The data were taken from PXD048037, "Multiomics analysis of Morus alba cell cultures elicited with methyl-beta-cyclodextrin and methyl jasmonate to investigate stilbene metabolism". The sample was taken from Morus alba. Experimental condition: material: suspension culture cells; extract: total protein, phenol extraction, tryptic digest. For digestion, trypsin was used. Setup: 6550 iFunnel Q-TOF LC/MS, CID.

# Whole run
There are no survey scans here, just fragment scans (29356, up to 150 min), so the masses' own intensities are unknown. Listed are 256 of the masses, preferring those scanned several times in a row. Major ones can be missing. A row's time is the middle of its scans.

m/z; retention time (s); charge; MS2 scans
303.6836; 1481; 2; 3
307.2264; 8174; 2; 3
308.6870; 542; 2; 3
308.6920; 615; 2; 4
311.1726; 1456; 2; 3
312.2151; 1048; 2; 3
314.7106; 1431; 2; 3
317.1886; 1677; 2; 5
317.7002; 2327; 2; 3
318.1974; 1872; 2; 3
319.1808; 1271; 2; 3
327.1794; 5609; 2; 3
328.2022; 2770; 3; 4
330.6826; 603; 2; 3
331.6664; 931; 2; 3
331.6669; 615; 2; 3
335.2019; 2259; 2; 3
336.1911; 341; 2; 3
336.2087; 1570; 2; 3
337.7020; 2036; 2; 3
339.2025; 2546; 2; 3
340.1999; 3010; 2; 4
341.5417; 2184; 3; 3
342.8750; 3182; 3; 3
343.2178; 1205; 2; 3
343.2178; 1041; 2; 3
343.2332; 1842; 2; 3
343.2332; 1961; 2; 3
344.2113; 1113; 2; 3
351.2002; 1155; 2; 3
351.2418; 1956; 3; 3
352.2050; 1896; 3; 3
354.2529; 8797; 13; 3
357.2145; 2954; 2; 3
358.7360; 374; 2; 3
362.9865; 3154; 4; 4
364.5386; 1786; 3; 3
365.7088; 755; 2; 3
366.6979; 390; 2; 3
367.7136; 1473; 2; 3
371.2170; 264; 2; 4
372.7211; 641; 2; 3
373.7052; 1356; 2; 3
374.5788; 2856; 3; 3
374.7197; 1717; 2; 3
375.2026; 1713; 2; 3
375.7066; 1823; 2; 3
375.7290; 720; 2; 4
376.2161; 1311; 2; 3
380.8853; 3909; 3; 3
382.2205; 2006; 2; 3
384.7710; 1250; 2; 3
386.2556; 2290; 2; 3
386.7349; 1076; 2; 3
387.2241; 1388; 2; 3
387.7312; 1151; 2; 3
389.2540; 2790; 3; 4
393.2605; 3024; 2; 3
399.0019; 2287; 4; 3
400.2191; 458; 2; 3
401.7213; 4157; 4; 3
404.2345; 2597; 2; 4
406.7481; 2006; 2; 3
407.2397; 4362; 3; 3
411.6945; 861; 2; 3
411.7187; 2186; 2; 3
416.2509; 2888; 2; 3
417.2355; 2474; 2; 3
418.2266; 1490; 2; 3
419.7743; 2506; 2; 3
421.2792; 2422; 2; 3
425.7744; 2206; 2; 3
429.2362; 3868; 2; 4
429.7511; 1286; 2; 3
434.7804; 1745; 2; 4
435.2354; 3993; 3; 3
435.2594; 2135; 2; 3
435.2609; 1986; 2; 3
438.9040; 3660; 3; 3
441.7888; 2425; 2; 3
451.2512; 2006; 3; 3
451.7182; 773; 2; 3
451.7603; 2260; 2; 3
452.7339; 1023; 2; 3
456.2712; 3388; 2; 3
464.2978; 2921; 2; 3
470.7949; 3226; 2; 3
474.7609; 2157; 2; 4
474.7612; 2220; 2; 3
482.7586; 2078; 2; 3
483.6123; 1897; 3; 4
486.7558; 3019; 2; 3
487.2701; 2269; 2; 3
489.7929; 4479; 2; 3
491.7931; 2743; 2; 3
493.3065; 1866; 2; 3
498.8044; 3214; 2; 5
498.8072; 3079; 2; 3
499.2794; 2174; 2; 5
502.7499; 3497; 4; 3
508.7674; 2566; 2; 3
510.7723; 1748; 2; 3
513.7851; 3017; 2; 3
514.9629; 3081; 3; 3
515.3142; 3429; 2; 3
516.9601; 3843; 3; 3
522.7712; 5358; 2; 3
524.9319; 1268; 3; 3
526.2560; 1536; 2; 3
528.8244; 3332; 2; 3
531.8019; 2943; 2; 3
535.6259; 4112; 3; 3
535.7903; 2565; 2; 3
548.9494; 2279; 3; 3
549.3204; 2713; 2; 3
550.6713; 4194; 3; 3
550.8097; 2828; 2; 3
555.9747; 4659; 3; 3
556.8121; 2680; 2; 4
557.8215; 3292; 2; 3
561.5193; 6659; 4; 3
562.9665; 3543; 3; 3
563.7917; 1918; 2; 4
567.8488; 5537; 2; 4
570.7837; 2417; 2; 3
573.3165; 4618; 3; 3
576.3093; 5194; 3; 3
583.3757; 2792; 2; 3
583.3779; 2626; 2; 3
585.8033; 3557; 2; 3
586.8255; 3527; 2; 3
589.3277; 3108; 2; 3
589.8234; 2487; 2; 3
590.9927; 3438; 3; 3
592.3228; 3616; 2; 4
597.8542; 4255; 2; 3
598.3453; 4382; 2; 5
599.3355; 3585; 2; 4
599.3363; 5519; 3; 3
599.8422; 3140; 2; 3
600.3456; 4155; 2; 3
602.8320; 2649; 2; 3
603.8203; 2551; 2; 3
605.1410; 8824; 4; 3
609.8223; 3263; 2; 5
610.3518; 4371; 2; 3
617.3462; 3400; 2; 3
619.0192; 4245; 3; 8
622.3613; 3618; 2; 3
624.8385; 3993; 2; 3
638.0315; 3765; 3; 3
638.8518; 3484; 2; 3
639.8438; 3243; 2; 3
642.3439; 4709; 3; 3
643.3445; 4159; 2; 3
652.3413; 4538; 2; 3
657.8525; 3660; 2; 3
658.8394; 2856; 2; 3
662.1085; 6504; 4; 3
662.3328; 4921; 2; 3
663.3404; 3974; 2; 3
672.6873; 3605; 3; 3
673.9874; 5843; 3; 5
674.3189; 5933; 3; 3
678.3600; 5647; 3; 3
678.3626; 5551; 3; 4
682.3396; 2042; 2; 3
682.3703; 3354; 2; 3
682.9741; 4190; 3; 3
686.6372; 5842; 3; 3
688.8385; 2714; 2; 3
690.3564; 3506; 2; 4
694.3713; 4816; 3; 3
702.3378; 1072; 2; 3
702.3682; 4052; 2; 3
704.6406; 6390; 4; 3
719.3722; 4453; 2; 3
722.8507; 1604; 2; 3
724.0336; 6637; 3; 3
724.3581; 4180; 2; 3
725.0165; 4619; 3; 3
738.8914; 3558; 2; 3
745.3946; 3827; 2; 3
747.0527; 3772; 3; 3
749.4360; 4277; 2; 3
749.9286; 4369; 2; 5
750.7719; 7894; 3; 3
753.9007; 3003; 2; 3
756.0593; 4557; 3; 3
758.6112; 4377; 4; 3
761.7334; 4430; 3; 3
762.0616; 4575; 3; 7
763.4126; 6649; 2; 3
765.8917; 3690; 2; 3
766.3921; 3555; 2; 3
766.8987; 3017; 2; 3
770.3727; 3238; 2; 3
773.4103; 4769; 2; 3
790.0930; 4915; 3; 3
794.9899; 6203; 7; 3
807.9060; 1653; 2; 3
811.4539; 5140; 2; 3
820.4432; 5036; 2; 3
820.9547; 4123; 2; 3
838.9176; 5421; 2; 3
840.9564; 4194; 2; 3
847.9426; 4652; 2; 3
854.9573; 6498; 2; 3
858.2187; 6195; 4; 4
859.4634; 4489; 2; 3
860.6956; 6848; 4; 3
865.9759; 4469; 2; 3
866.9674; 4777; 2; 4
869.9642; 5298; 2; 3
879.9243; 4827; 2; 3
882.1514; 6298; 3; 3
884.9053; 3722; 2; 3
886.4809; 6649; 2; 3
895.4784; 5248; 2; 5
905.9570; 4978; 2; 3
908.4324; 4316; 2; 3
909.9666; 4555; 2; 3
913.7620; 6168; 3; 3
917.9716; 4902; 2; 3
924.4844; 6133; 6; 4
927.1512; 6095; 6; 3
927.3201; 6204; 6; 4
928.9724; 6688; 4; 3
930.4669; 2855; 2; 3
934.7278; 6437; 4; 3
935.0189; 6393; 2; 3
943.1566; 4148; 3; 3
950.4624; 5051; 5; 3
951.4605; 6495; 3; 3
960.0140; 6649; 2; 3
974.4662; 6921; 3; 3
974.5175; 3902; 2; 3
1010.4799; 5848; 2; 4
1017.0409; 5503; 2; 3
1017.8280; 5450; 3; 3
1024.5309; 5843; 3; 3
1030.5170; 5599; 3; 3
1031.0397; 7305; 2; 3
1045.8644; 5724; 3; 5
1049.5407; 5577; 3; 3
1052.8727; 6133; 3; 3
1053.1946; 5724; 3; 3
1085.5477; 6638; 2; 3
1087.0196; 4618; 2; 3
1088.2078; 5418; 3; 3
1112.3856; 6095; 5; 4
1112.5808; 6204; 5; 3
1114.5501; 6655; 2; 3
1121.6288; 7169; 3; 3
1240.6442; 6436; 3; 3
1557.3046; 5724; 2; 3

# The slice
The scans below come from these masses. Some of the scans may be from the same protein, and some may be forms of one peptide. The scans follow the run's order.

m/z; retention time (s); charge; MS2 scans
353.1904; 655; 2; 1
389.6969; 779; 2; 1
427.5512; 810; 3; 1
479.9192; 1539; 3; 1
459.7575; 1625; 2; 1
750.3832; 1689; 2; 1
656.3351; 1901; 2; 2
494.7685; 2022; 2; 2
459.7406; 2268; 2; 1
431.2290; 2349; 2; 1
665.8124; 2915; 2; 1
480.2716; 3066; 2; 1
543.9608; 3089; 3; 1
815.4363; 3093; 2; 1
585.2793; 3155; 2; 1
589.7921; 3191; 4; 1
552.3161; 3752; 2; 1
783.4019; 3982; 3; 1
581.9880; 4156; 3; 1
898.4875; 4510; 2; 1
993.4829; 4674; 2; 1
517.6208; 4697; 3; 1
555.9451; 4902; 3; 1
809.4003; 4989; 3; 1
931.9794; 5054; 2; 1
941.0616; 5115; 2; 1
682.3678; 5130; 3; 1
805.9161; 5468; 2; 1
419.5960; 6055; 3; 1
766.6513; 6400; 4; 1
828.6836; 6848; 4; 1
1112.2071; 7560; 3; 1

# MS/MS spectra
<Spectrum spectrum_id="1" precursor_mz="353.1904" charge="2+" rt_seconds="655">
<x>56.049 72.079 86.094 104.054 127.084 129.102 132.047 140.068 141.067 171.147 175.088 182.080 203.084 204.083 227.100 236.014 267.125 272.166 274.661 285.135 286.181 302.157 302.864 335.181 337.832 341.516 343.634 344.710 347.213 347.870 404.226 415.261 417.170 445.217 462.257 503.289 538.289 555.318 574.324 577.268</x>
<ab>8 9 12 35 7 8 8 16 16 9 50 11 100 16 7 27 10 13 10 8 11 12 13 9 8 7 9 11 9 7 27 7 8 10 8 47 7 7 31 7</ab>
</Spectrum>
Top hit: MAVGATR, probability 0.80
Protein: Pyrabactin resistance 1 protein (A0A6G8IS14, Morus alba), if the peptide is right
Fragment annotation:
- y_4, 404.226
- y_5, 503.289
- y_6, 574.324
- b_2, 203.084
- b_3, 302.157
- a_2, 175.088
- imm(V), 72.079
- imm(M), 104.054

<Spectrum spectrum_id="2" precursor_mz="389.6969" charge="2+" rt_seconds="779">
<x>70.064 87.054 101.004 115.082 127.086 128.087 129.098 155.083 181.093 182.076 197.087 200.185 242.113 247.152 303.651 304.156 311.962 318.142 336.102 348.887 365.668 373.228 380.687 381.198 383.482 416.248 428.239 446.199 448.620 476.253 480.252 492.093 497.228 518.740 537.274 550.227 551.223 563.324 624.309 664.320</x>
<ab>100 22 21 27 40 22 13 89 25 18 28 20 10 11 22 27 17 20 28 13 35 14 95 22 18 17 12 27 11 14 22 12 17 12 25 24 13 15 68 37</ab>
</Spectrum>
Top hit: GPSGFSAR, probability 0.95
Protein: Short-chain dehydrogenase TIC 32 (L484_024263, W9QPK6, Morus notabilis)
Fragment annotation:
- y_4, 480.252
- y_5, 537.274
- y_6, 624.309
- b_2, 155.083
- b_3, 242.113
- b_5, 446.199
- y_6-H2O++, 303.651
- a_2, 127.086
- parent-H2O++, 380.687
- imm(P), 70.064

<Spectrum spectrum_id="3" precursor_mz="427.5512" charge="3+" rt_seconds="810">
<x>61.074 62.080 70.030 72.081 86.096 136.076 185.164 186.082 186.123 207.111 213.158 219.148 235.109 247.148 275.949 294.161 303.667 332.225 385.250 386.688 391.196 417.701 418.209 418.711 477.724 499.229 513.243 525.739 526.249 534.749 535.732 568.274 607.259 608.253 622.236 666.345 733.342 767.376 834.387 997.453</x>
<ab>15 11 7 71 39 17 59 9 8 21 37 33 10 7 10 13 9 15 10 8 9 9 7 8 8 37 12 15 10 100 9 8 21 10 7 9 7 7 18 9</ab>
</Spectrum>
Top hit: VIAYTGNDDGKK, probability 0.90
Protein: Protein disulfide-isomerase (L484_007658, W9RV77, Morus notabilis)
Fragment annotation:
- y_3, 332.225
- y_7, 733.342
- y_8++, 417.701
- y_9, 997.453
- y_9++, 499.229
- y_10++, 534.749
- b_2, 213.158
- b_8, 834.387
- y_10-H2O++, 525.739
- a_2, 185.164
- internal GK, 186.123
- imm(V), 72.081
- imm(L/I), 86.096
- imm(Y), 136.076

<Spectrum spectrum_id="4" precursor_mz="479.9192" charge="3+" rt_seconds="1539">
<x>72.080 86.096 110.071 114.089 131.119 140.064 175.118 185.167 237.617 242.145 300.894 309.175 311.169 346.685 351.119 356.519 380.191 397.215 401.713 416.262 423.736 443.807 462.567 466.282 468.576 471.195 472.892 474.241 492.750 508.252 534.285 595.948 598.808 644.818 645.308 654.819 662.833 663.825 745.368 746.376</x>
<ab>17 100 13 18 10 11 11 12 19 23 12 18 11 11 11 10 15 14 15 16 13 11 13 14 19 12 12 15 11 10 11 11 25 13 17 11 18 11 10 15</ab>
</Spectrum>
Top hit: IQEHLAESNQLR, probability 0.99
Protein: NAB domain-containing protein (L484_012068, W9SEL6, Morus notabilis)
Fragment annotation:
- y_1, 175.118
- y_3, 416.262
- y_5++, 309.175
- y_6, 746.376
- y_9++, 534.285
- y_10++, 598.808
- y_11++, 662.833
- b_4, 508.252
- b_5++, 311.169
- b_6++, 346.685
- parent-NH3+++, 474.241
- internal EHL, 380.191
- imm(L/I), 86.096
- imm(H), 110.071

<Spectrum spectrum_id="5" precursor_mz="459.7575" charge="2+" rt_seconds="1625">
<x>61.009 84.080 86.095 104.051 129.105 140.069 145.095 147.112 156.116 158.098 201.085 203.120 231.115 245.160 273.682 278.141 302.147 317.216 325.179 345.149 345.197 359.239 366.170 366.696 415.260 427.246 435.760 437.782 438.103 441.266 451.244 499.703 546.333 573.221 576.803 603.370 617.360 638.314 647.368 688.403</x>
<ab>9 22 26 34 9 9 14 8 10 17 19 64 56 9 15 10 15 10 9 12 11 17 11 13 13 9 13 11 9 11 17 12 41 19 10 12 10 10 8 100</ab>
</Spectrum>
Top hit: MVAEK[+43.0058]LGK, probability 0.90
Protein: a variant or close relative of Aldo-keto reductase family 4 member C10 (L484_016980, W9QG57, Morus notabilis)
Fragment annotation:
- y_1, 147.112
- y_3, 317.216
- y_5, 617.360
- y_6, 688.403
- b_2, 231.115
- a_2, 203.120
- parent-NH3++, 451.244
- internal AE, 201.085
- imm(K-NH3), 84.080
- imm(L/I), 86.095
- imm(M), 104.051

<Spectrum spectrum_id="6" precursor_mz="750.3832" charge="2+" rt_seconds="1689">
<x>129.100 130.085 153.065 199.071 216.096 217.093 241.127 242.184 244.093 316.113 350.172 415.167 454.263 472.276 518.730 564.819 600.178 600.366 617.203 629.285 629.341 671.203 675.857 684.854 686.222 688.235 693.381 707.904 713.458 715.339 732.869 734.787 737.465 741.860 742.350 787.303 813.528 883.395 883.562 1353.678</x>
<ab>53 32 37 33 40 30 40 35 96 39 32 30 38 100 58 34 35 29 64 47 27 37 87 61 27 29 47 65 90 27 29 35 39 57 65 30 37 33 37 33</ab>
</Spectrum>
Top hit: NEEDEAVIKPVEK, probability 0.99
Protein: UspA domain-containing protein (L484_000044, W9SF43, Morus notabilis)
Fragment annotation:
- y_4, 472.276
- y_5, 600.366
- y_6, 713.458
- y_8, 883.562
- b_2, 244.093
- b_5, 617.203
- b_6, 688.235
- b_7, 787.303
- b_12, 1353.678
- y_1-NH3, 130.085
- y_4-H2O, 454.263
- y_12-NH3++, 684.854
- b_5-NH3, 600.178
- b_6-NH3, 671.203
- a_2, 216.096
- parent-NH3++, 741.860
- internal IK, 242.184
- internal DEA, 316.113

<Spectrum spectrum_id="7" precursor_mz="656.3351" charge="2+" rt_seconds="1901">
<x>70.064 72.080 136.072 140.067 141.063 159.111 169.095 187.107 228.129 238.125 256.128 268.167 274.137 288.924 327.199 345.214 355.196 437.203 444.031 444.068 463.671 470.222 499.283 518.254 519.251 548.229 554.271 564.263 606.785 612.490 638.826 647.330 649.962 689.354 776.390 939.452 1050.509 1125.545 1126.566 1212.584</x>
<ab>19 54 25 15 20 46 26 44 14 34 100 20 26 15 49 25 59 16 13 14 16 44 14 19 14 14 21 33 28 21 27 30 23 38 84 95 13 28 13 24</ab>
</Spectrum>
Top hit: VSSVYSEVQASR, probability 0.99
Protein: Pyrophosphate--fructose 6-phosphate 1-phosphotransferase subunit beta (PFP-BETA, W9RHD5, Morus notabilis)
Fragment annotation:
- y_6, 689.354
- y_7, 776.390
- y_8, 939.452
- y_8++, 470.222
- y_10, 1125.545
- y_11, 1212.584
- y_11++, 606.785
- b_2, 187.107
- b_3, 274.137
- b_10, 1050.509
- y_10-H2O++, 554.271
- b_2-H2O, 169.095
- b_3-H2O, 256.128
- b_4-H2O, 355.196
- b_5-H2O, 518.254
- a_2, 159.111
- parent-H2O++, 647.330
- internal SSVY, 437.203
- imm(V), 72.080

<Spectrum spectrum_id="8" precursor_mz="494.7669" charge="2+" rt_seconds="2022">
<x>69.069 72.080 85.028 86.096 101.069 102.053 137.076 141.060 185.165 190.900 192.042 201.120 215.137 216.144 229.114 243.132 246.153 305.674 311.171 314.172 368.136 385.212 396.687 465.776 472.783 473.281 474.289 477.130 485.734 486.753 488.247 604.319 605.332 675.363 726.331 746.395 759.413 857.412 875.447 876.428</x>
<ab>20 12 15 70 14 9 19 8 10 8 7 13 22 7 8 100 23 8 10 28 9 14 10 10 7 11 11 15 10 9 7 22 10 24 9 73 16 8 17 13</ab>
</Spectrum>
Top hit: IEAAMINAR, probability 0.99
Protein: NADH dehydrogenase [ubiquinone] iron-sulfur protein 1 (L484_004948, W9RU22, Morus notabilis)
Fragment annotation:
- y_2, 246.153
- y_4, 473.281
- y_5, 604.319
- y_6, 675.363
- y_7, 746.395
- y_8, 875.447
- b_2, 243.132
- b_3, 314.172
- b_4, 385.212
- a_2, 215.137
- imm(L/I), 86.096
- imm(E), 102.053

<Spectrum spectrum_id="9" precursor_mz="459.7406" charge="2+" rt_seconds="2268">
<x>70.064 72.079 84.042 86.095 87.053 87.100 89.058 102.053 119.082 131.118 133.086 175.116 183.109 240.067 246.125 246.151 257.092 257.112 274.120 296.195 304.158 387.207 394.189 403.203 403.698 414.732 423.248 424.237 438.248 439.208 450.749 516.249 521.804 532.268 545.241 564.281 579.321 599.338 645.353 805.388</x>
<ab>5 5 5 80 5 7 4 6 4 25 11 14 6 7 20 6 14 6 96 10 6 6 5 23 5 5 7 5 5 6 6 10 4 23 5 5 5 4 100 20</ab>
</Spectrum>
Top hit: LC[+57.0215]LEVER, probability 0.99
Protein: UspA domain-containing protein (L484_000044, W9SF43, Morus notabilis)
Fragment annotation:
- y_1, 175.116
- y_2, 304.158
- y_4, 532.268
- y_5, 645.353
- y_6, 805.388
- y_6++, 403.203
- b_2, 274.120
- b_3, 387.207
- b_4, 516.249
- y_6-H2O++, 394.189
- a_2, 246.125
- imm(V), 72.079
- imm(L/I), 86.095
- imm(E), 102.053
- imm(L/I) M+1, 87.100

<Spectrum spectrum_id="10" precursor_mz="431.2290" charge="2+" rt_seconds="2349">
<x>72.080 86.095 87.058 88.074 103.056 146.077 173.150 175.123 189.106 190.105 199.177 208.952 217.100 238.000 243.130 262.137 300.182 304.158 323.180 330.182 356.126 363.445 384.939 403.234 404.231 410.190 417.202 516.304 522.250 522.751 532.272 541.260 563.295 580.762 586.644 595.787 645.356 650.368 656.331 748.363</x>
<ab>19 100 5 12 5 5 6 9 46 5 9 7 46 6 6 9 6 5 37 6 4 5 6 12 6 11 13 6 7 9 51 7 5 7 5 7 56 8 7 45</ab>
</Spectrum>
Relative to scan 9, the neutral mass is about 57.02 Da lighter. Shared peaks include scan 9's y_2, y_4 and y_5. Shifted by that mass: scan 9's b_2 to 217.100, b_3 to 330.182, y_6 to 748.363.
Top hit: LCLEVER, probability 0.95
Protein: UspA domain-containing protein (L484_000044, W9SF43, Morus notabilis)
Fragment annotation:
- y_2, 304.158
- y_3, 403.234
- y_4, 532.272
- y_5, 645.356
- y_5++, 323.180
- y_6, 748.363
- b_2, 217.100
- b_3, 330.182
- a_2, 189.106
- imm(V), 72.080
- imm(L/I), 86.095

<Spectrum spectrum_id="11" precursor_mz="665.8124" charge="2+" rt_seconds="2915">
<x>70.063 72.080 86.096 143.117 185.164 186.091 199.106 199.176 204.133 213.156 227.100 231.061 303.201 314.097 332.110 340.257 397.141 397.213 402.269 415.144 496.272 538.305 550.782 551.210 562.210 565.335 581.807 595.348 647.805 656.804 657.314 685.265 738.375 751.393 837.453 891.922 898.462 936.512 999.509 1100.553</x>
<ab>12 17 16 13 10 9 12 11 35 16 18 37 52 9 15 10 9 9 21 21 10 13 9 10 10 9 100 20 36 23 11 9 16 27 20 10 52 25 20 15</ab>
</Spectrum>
Top hit: DDTTFDAYVVGK, probability 0.99
Protein: Protein usf (L484_011926, W9QIC5, Morus notabilis)
Fragment annotation:
- y_2, 204.133
- y_3, 303.201
- y_4, 402.269
- y_5, 565.335
- y_7, 751.393
- y_8, 898.462
- y_9, 999.509
- y_10, 1100.553
- y_10++, 550.782
- b_2, 231.061
- b_3, 332.110
- b_3-H2O, 314.097
- b_4-H2O, 415.144
- b_5-H2O, 562.210
- parent-H2O++, 656.804
- imm(V), 72.080

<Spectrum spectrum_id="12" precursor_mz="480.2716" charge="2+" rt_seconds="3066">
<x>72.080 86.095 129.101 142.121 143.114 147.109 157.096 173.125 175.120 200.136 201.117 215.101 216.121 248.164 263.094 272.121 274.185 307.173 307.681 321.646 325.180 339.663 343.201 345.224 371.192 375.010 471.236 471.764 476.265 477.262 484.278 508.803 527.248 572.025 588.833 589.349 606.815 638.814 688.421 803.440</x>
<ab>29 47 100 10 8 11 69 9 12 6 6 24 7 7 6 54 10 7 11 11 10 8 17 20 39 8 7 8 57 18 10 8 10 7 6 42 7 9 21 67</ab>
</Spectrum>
Top hit: GVDVIMAVR, probability 0.99
Protein: Short-chain dehydrogenase TIC 32 (L484_024263, W9QPK6, Morus notabilis)
Fragment annotation:
- y_1, 175.120
- y_2, 274.185
- y_3, 345.224
- y_4, 476.265
- y_5, 589.349
- y_6, 688.421
- y_7, 803.440
- b_2, 157.096
- b_3, 272.121
- b_4, 371.192
- b_5, 484.278
- a_2, 129.101
- parent-NH3++, 471.764
- internal VD, 215.101
- imm(V), 72.080
- imm(L/I), 86.095

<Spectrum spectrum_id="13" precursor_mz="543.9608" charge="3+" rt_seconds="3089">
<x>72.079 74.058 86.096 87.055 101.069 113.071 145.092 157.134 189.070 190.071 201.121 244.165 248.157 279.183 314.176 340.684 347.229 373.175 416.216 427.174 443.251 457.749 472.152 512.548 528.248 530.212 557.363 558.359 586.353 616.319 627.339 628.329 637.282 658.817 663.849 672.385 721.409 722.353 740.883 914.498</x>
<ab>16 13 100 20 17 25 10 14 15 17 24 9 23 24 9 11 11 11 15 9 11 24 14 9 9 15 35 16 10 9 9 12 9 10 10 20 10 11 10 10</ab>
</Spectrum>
Top hit: LSIETTANQDPLVTK, probability 0.99
Protein: Superoxide dismutase (L484_010676, W9RZP5, Morus notabilis)
Fragment annotation:
- y_2, 248.157
- y_3, 347.229
- y_5, 557.363
- y_5++, 279.183
- y_6, 672.385
- y_8, 914.498
- y_8++, 457.749
- b_2, 201.121
- b_4, 443.251
- b_6-H2O, 627.339
- imm(V), 72.079
- imm(L/I), 86.096
- imm(N), 87.055
- imm(Q), 101.069

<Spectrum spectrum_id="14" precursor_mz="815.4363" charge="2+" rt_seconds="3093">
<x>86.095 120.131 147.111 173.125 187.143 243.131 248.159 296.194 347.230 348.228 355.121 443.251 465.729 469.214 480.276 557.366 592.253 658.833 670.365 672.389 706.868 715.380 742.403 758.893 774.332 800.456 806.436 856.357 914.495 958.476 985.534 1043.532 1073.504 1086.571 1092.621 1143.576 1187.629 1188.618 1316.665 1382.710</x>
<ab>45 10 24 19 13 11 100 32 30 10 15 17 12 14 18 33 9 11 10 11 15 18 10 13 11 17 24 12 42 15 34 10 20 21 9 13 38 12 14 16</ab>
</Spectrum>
The same neutral mass as scan 13, at another charge and at about the same time. Recurring here: that scan's b_4, y_2, y_3, y_5, y_6 and y_8.
Top hit: LSIETTANQDPLVTK, probability 0.99
Protein: Superoxide dismutase (L484_010676, W9RZP5, Morus notabilis)
Fragment annotation:
- y_1, 147.111
- y_2, 248.159
- y_3, 347.230
- y_5, 557.366
- y_6, 672.389
- y_7, 800.456
- y_8, 914.495
- y_9, 985.534
- y_10, 1086.571
- y_11, 1187.629
- y_12, 1316.665
- y_12++, 658.833
- y_13++, 715.380
- y_14++, 758.893
- b_4, 443.251
- b_9, 958.476
- b_10, 1073.504
- b_13, 1382.710
- y_13-NH3++, 706.868
- b_3-H2O, 296.194
- parent-H2O++, 806.436
- internal IE, 243.131
- imm(L/I), 86.095

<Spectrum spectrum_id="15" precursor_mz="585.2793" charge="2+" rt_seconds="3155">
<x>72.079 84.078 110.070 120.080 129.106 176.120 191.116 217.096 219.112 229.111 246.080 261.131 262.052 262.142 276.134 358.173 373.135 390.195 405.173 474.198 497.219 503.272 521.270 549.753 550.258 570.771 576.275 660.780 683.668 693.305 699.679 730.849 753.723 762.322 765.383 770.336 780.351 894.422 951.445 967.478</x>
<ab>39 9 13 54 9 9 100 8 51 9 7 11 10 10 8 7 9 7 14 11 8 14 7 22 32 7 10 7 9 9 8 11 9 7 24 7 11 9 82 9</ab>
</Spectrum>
Top hit: AFGEDFLQDK, probability 0.99
Protein: Protein disulfide-isomerase (L484_007658, W9RV77, Morus notabilis)
Fragment annotation:
- y_2, 262.142
- y_3, 390.195
- y_4, 503.272
- y_6, 765.383
- y_7, 894.422
- y_8, 951.445
- y_9++, 549.753
- b_2, 219.112
- b_3, 276.134
- b_4, 405.173
- b_7, 780.351
- a_2, 191.116
- parent-H2O++, 576.275
- imm(F), 120.080

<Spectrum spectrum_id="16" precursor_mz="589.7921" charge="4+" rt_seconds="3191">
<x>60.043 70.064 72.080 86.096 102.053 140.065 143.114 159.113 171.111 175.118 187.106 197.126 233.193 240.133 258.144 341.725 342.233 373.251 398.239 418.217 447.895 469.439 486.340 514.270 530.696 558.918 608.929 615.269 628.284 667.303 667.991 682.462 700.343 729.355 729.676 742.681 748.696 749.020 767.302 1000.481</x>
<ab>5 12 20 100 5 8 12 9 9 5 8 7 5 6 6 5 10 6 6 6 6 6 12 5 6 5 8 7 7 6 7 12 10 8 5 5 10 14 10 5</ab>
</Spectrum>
Top hit: unknown

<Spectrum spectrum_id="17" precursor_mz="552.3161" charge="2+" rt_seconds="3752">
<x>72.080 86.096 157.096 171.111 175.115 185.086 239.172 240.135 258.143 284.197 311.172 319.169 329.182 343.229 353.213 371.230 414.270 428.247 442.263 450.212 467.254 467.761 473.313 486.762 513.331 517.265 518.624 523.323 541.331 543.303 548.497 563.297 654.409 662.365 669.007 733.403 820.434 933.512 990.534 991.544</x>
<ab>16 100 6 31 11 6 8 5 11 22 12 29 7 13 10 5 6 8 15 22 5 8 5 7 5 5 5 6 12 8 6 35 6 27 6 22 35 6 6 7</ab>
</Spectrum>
Top hit: LGLSAVIMGSR, probability 0.99
Protein: UspA domain-containing protein (L484_000044, W9SF43, Morus notabilis)
Fragment annotation:
- y_1, 175.115
- y_3, 319.169
- y_4, 450.212
- y_5, 563.297
- y_6, 662.365
- y_7, 733.403
- y_8, 820.434
- y_9, 933.512
- y_9++, 467.254
- y_10, 990.534
- b_2, 171.111
- b_3, 284.197
- b_4, 371.230
- b_5, 442.263
- b_6, 541.331
- b_7, 654.409
- y_10-H2O++, 486.762
- b_4-H2O, 353.213
- b_6-H2O, 523.323
- a_5, 414.270
- parent-H2O++, 543.303
- internal GLS-H2O, 240.135
- internal GLS, 258.143
- internal GLSA, 329.182
- imm(V), 72.080
- imm(L/I), 86.096
- y_10 M+1, 991.544

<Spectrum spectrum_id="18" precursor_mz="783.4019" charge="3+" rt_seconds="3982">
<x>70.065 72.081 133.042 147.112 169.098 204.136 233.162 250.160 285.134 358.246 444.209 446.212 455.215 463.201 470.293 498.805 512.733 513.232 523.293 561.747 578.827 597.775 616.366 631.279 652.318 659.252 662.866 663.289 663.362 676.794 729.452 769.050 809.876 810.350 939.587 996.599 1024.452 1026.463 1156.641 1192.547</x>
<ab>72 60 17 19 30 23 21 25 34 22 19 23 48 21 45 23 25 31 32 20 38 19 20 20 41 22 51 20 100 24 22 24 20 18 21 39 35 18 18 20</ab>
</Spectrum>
Top hit: FHNPGVQEDPAC[+57.0215]GPLIDAVAIK, probability 0.90
Protein: DUF642 domain-containing protein (L484_003208, W9RT32, Morus notabilis)
Fragment annotation:
- y_1, 147.112
- y_6, 616.366
- y_7, 729.452
- y_9, 939.587
- y_9++, 470.293
- y_10, 996.599
- y_10++, 498.805
- y_11, 1156.641
- y_11++, 578.827
- y_13++, 662.866
- b_2, 285.134
- b_6, 652.318
- b_8++, 455.215
- b_9, 1024.452
- b_9++, 512.733
- b_11, 1192.547
- b_12++, 676.794
- b_8-H2O++, 446.212
- internal PA, 169.098
- imm(P), 70.065
- imm(V), 72.081
- imm(C(cam)), 133.042
- b_9++ M+1, 513.232

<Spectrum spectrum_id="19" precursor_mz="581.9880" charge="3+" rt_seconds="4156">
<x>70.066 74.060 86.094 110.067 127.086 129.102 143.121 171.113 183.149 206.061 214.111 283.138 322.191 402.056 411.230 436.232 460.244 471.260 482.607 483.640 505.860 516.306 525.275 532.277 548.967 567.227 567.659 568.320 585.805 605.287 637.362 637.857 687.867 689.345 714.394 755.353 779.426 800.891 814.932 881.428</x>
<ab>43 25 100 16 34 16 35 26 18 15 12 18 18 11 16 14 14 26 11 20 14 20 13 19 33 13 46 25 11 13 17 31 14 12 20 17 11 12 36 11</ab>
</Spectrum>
Top hit: none found

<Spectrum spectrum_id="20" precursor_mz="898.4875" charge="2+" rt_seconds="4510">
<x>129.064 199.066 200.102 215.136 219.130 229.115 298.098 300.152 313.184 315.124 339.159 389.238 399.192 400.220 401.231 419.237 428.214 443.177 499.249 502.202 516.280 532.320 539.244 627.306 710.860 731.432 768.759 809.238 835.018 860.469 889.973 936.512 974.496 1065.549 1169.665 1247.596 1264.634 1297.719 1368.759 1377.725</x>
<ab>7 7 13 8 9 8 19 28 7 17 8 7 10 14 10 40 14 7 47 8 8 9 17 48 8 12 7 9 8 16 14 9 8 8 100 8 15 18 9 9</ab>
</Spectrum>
Top hit: AQDLAQPLVEAQIPFR, probability 0.99
Protein: a variant or close relative of UspA domain-containing protein (L484_000044, W9SF43, Morus notabilis)
Fragment annotation:
- y_3, 419.237
- y_4, 532.320
- y_7, 860.469
- y_10, 1169.665
- y_11, 1297.719
- y_12, 1368.759
- b_2, 200.102
- b_3, 315.124
- b_4, 428.214
- b_5, 499.249
- b_6, 627.306
- b_9, 936.512
- b_10, 1065.549
- b_12, 1264.634
- b_13, 1377.725
- b_3-NH3, 298.098
- a_4, 400.220
- parent-NH3++, 889.973
- internal DL, 229.115
- internal DLA, 300.152
- internal LAQ, 313.184

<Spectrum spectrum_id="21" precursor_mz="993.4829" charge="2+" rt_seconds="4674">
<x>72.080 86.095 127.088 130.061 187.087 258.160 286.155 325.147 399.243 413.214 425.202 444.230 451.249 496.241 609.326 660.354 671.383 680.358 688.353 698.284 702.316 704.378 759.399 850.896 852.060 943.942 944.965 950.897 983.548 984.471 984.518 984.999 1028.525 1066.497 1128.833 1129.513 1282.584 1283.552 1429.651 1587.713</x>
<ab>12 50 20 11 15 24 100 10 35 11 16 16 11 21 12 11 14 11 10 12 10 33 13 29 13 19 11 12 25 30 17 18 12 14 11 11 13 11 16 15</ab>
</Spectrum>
Top hit: VWLGTFDTAEDAALAYDK, probability 0.99
Protein: Ethylene-responsive transcription factor (L484_013140, W9S0J2, Morus notabilis)
Fragment annotation:
- y_3, 425.202
- y_4, 496.241
- y_5, 609.326
- y_6, 680.358
- y_10, 1066.497
- y_12, 1282.584
- y_13, 1429.651
- y_15, 1587.713
- y_16++, 850.896
- y_17++, 943.942
- b_2, 286.155
- b_3, 399.243
- b_6, 704.378
- a_2, 258.160
- parent-H2O++, 984.471
- imm(V), 72.080
- imm(L/I), 86.095

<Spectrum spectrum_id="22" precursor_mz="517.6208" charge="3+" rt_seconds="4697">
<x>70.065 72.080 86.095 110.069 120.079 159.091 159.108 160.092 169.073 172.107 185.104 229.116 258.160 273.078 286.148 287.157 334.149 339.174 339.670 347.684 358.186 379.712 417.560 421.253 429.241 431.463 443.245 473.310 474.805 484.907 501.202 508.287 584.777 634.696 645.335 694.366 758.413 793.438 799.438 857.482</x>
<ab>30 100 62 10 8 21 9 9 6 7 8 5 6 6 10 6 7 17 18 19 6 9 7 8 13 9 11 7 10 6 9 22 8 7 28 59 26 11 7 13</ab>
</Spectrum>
Top hit: IHAPPEIVWSFVR, probability 0.90
Protein: Pyrabactin resistance 1 protein (A0A6G8IS14, Morus alba)
Fragment annotation:
- y_3, 421.253
- y_4, 508.287
- y_5, 694.366
- y_5++, 347.684
- y_6, 793.438
- b_6, 645.335
- b_7, 758.413
- b_7++, 379.712
- b_8, 857.482
- b_8++, 429.241
- y_5-NH3++, 339.174
- imm(P), 70.065
- imm(V), 72.080
- imm(L/I), 86.095
- imm(H), 110.069
- imm(F), 120.079
- imm(W), 159.091

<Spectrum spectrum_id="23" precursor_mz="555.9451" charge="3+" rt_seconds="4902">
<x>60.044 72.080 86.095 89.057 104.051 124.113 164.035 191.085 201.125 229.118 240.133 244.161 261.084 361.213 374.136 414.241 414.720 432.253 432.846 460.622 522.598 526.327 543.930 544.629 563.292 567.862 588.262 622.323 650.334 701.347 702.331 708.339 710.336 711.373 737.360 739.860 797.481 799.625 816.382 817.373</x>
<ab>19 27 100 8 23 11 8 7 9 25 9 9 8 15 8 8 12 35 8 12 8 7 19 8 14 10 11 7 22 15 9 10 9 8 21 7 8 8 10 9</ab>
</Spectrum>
Top hit: IDVMELDLSSMASVR, probability 0.99
Protein: Short-chain dehydrogenase TIC 32 (L484_024263, W9QPK6, Morus notabilis)
Fragment annotation:
- y_3, 361.213
- y_4, 432.253
- y_5, 563.292
- y_6, 650.334
- y_7, 737.360
- b_2, 229.118
- b_5, 588.262
- b_6, 701.347
- b_7, 816.382
- y_4-H2O, 414.241
- y_13-H2O++, 710.336
- a_2, 201.125
- imm(S), 60.044
- imm(V), 72.080
- imm(L/I), 86.095
- imm(M), 104.051

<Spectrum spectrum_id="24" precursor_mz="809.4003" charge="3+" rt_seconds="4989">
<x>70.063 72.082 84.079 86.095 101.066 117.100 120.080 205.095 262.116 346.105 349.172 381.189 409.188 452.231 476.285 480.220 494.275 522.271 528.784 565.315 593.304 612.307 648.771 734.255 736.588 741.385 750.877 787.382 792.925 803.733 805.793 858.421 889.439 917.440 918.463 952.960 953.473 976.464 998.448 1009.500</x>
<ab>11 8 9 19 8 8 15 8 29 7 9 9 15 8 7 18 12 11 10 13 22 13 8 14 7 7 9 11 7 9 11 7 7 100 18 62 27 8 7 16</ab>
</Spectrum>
Top hit: GFGFIAPYDGGEDLFVHQTSIR, probability 0.90
Protein: Glycine-rich protein 2b (L484_020155, W9QN36, Morus notabilis)
Fragment annotation:
- y_4, 476.285
- y_6, 741.385
- y_8++, 494.275
- y_14++, 787.382
- y_16++, 917.440
- y_17++, 952.960
- y_18++, 1009.500
- b_2, 205.095
- b_3, 262.116
- b_4, 409.188
- b_5, 522.271
- b_6, 593.304
- a_4, 381.189
- a_6, 565.315
- parent-NH3+++, 803.733
- imm(P), 70.063
- imm(V), 72.082
- imm(L/I), 86.095
- imm(F), 120.080

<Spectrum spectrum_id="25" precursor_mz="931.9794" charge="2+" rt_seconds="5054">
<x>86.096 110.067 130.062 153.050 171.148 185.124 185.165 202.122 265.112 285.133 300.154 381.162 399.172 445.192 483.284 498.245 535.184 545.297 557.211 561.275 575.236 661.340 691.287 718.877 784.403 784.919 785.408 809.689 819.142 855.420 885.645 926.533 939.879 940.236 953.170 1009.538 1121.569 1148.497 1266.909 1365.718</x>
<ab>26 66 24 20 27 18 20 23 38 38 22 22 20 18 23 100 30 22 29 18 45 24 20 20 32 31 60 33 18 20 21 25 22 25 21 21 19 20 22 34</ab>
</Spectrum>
Top hit: HFNVPFGSYAVELVAGR, probability 0.60
Protein: DUF642 domain-containing protein (L484_003208, W9RT32, Morus notabilis), if the peptide is right
Fragment annotation:
- y_13, 1365.718
- b_2, 285.133
- b_3, 399.172
- b_4, 498.245
- b_3-H2O, 381.162
- internal AVE, 300.154
- imm(L/I), 86.096

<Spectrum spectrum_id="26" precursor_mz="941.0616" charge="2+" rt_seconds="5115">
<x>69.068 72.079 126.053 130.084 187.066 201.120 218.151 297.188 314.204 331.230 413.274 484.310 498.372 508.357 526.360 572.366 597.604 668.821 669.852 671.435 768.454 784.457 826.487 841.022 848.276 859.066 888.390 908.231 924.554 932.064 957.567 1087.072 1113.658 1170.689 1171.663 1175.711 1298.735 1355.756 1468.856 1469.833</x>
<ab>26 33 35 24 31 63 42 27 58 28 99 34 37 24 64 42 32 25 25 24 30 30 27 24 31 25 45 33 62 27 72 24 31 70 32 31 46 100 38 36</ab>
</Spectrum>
Top hit: SLLVLGGAGGVGTQVIQLAK, probability 0.99
Protein: Quinone oxidoreductase-like protein (L484_020496, W9S0J5, Morus notabilis)
Fragment annotation:
- y_2, 218.151
- y_3, 331.230
- y_5, 572.366
- y_6, 671.435
- y_9, 957.567
- y_11, 1113.658
- y_12, 1170.689
- y_14, 1298.735
- y_15, 1355.756
- y_16, 1468.856
- y_17++, 784.457
- b_2, 201.120
- b_3, 314.204
- b_4, 413.274
- b_5, 526.360
- b_9, 768.454
- b_11, 924.554
- y_1-NH3, 130.084
- b_5-H2O, 508.357
- parent-H2O++, 932.064
- imm(V), 72.079

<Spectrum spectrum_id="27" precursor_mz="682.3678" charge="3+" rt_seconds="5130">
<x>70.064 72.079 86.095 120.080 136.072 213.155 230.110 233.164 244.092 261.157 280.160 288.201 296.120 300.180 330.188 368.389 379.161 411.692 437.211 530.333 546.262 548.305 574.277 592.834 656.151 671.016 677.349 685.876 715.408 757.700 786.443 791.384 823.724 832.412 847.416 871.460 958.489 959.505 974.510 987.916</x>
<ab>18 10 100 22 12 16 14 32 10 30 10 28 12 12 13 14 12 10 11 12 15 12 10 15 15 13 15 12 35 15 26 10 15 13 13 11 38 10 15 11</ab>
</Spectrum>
Top hit: FLSVTEPSLLGDAGQLEIR, probability 0.99
Protein: Endoplasmin-like protein (L484_026500, W9QZ15, Morus notabilis)
Fragment annotation:
- y_2, 288.201
- y_4, 530.333
- y_6, 715.408
- y_7, 786.443
- y_9, 958.489
- y_11++, 592.834
- b_2, 261.157
- b_5, 548.305
- b_6, 677.349
- b_9, 974.510
- a_2, 233.164
- internal GDA, 244.092
- imm(P), 70.064
- imm(V), 72.079
- imm(L/I), 86.095
- imm(F), 120.080

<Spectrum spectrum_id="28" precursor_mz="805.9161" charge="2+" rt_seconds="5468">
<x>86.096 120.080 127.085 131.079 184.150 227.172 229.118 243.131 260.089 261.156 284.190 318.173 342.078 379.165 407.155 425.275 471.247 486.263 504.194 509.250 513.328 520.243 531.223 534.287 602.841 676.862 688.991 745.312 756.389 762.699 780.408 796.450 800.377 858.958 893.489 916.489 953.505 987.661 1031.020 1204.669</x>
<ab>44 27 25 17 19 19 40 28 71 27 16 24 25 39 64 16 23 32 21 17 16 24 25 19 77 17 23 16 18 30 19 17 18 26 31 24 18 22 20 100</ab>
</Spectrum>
Top hit: SDGFPTILFFPAGNK, probability 0.99
Protein: Protein disulfide-isomerase (L484_007658, W9RV77, Morus notabilis)
Fragment annotation:
- y_2, 261.156
- y_3, 318.173
- y_5, 486.263
- y_7, 780.408
- y_8, 893.489
- y_11, 1204.669
- y_11++, 602.841
- b_3, 260.089
- b_4, 407.155
- internal PTIL, 425.275
- imm(L/I), 86.096
- imm(F), 120.080

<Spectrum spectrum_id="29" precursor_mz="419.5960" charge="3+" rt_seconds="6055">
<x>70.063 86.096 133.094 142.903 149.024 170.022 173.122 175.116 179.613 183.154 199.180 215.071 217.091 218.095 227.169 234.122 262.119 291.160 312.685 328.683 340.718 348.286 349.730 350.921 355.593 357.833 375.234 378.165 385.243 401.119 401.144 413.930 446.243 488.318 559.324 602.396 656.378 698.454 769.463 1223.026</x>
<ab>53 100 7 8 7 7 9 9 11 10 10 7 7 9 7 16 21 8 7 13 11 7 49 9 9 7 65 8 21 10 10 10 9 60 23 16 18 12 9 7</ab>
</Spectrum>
Top hit: NFLLAPLLSLR, probability 0.99
Protein: Alpha-L-arabinofuranosidase B arabinose-binding domain-containing protein (L484_007961, W9QXE7, Morus notabilis)
Fragment annotation:
- y_1, 175.116
- y_3, 375.234
- y_4, 488.318
- y_6, 698.454
- y_6++, 349.730
- y_7++, 385.243
- b_2, 262.119
- b_5, 559.324
- b_6, 656.378
- b_7, 769.463
- a_2, 234.122
- imm(P), 70.063
- imm(L/I), 86.096

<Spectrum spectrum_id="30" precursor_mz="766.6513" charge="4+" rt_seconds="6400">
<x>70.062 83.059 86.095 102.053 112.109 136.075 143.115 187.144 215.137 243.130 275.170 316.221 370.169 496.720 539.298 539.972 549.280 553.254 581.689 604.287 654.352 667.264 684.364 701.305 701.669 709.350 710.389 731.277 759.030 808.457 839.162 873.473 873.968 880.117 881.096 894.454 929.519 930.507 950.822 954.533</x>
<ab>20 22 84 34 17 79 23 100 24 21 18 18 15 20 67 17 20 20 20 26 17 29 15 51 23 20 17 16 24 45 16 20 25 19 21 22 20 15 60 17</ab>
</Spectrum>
Top hit: TLPDLPYDYGALEPVISAEIMLLHHQK, probability 0.60
Protein: Superoxide dismutase (L484_010676, W9RZP5, Morus notabilis), if the peptide is right
Fragment annotation:
- y_2, 275.170
- y_4, 549.280
- y_12++, 710.389
- y_14++, 808.457
- y_14+++, 539.298
- y_16++, 929.519
- b_2, 215.137
- a_2, 187.144
- imm(P), 70.062
- imm(L/I), 86.095
- imm(E), 102.053
- imm(Y), 136.075

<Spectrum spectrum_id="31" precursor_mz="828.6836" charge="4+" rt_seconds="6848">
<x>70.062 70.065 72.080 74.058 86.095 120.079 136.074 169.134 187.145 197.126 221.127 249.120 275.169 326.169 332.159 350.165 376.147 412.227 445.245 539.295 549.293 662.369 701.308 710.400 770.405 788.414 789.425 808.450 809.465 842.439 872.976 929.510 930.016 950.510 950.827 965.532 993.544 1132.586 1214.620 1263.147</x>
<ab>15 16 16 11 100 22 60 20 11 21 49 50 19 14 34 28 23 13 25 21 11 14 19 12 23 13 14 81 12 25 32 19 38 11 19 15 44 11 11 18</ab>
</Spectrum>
Top hit: TFTLPDLPYDYGALEPVISAEIMLLHHQK, probability 0.90
Protein: Superoxide dismutase (L484_010676, W9RZP5, Morus notabilis)
Fragment annotation:
- y_2, 275.169
- y_3, 412.227
- y_4, 549.293
- y_5, 662.369
- y_12++, 710.400
- y_14++, 808.450
- y_14+++, 539.295
- y_15++, 872.976
- y_16++, 929.510
- y_18++, 993.544
- y_20++, 1132.586
- b_2, 249.120
- b_3, 350.165
- b_7, 788.414
- b_3-H2O, 332.159
- b_4-H2O, 445.245
- b_7-H2O, 770.405
- a_2, 221.127
- internal PV-CO, 169.134
- internal PV, 197.126
- internal LPD, 326.169
- internal PYD, 376.147
- internal PDLPYD, 701.308
- imm(P), 70.065
- imm(V), 72.080
- imm(L/I), 86.095
- imm(F), 120.079
- imm(Y), 136.074
- y_16++ M+1, 930.016

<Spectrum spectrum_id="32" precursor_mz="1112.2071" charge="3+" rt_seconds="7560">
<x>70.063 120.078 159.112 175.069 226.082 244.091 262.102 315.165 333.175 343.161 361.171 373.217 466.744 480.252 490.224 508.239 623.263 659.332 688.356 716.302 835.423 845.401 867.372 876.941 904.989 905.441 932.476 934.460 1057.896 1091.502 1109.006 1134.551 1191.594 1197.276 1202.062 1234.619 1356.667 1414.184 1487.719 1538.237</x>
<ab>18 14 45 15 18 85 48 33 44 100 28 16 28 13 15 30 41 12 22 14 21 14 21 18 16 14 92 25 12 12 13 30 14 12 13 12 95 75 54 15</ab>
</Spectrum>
Top hit: SSSVFDPFSLDVWDPFKDFSVPFPSELSR, probability 0.40
Fragment annotation:
- y_6, 688.356
- y_7, 835.423
- y_8, 932.476
- y_8++, 466.744
- y_15++, 876.941
- y_16++, 934.460
- y_19++, 1134.551
- y_21++, 1234.619
- y_23++, 1356.667
- y_24++, 1414.184
- y_25++, 1487.719
- b_2, 175.069
- b_3, 262.102
- b_4, 361.171
- b_5, 508.239
- b_6, 623.263
- b_8, 867.372
- b_19++, 1109.006
- b_21++, 1202.062
- b_3-H2O, 244.091
- b_4-H2O, 343.161
- b_5-H2O, 490.224
- a_4, 333.175
- internal PFSLDV, 659.332
- imm(P), 70.063
- imm(F), 120.078

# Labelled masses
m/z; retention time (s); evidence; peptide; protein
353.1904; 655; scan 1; MAVGATR (uncertain); Pyrabactin resistance 1 protein (A0A6G8IS14), if the peptide is right
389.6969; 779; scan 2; GPSGFSAR; Short-chain dehydrogenase TIC 32 (W9QPK6)
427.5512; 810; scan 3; VIAYTGNDDGKK; Protein disulfide-isomerase (W9RV77)
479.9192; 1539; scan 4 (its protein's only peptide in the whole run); IQEHLAESNQLR; NAB domain-containing protein (W9SEL6) (rests on one peptide)
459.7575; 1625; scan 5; MVAEK[+43.0058]LGK; a variant or close relative of Aldo-keto reductase family 4 member C10 (W9QG57)
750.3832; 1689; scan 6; NEEDEAVIKPVEK; UspA domain-containing protein (W9SF43)
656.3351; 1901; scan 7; VSSVYSEVQASR; PFP-BETA
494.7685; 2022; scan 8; IEAAMINAR; NADH dehydrogenase [ubiquinone] iron-sulfur protein 1 (W9RU22)
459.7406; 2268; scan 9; LC[+57.0215]LEVER; UspA domain-containing protein (W9SF43)
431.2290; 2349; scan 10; LCLEVER; UspA domain-containing protein (W9SF43)
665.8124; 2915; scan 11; DDTTFDAYVVGK; Protein usf (W9QIC5)
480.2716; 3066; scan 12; GVDVIMAVR; Short-chain dehydrogenase TIC 32 (W9QPK6)
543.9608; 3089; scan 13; LSIETTANQDPLVTK; Superoxide dismutase (W9RZP5)
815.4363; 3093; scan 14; LSIETTANQDPLVTK; Superoxide dismutase (W9RZP5)
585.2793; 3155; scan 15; AFGEDFLQDK; Protein disulfide-isomerase (W9RV77)
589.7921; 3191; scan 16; unknown; -
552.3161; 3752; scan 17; LGLSAVIMGSR; UspA domain-containing protein (W9SF43)
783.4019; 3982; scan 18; FHNPGVQEDPAC[+57.0215]GPLIDAVAIK; DUF642 domain-containing protein (W9RT32)
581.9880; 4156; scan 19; unknown; -
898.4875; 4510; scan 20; AQDLAQPLVEAQIPFR; a variant or close relative of UspA domain-containing protein (W9SF43)
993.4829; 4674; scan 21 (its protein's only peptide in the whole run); VWLGTFDTAEDAALAYDK; Ethylene-responsive transcription factor (W9S0J2) (rests on one peptide)
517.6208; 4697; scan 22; IHAPPEIVWSFVR; Pyrabactin resistance 1 protein (A0A6G8IS14)
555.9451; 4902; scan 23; IDVMELDLSSMASVR; Short-chain dehydrogenase TIC 32 (W9QPK6)
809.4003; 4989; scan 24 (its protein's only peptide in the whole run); GFGFIAPYDGGEDLFVHQTSIR; Glycine-rich protein 2b (W9QN36) (rests on one peptide)
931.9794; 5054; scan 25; HFNVPFGSYAVELVAGR (uncertain); DUF642 domain-containing protein (W9RT32), if the peptide is right
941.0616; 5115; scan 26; SLLVLGGAGGVGTQVIQLAK; Quinone oxidoreductase-like protein (W9S0J5)
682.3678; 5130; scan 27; FLSVTEPSLLGDAGQLEIR; Endoplasmin-like protein (W9QZ15)
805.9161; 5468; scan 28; SDGFPTILFFPAGNK; Protein disulfide-isomerase (W9RV77)
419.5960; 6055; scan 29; NFLLAPLLSLR; Alpha-L-arabinofuranosidase B arabinose-binding domain-containing protein (W9QXE7)
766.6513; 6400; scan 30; TLPDLPYDYGALEPVISAEIMLLHHQK (uncertain); Superoxide dismutase (W9RZP5), if the peptide is right
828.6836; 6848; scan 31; TFTLPDLPYDYGALEPVISAEIMLLHHQK; Superoxide dismutase (W9RZP5)
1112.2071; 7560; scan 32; SSSVFDPFSLDVWDPFKDFSVPFPSELSR (only a guess); -

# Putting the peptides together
- Scans 2, 12 and 23: 3 peptides of Short-chain dehydrogenase TIC 32 (L484_024263, W9QPK6, Morus notabilis). These scans cover residues 8-15, 53-61 and 82-96 of its 320 residues.
- Scans 3, 15 and 28: 3 peptides of Protein disulfide-isomerase (L484_007658, W9RV77, Morus notabilis). These scans cover residues 384-395, 409-418 and 504-518 of its 583 residues.
- Scans 6, 9, 10, 17 and 20: 4 peptides of UspA domain-containing protein (L484_000044, W9SF43, Morus notabilis) or of its close relatives.
- Scans 13, 14 and 31: 2 peptides of Superoxide dismutase (L484_010676, W9RZP5, Morus notabilis). These scans cover residues 31-59 and 168-182 of its 238 residues. Scan 30 may belong here too.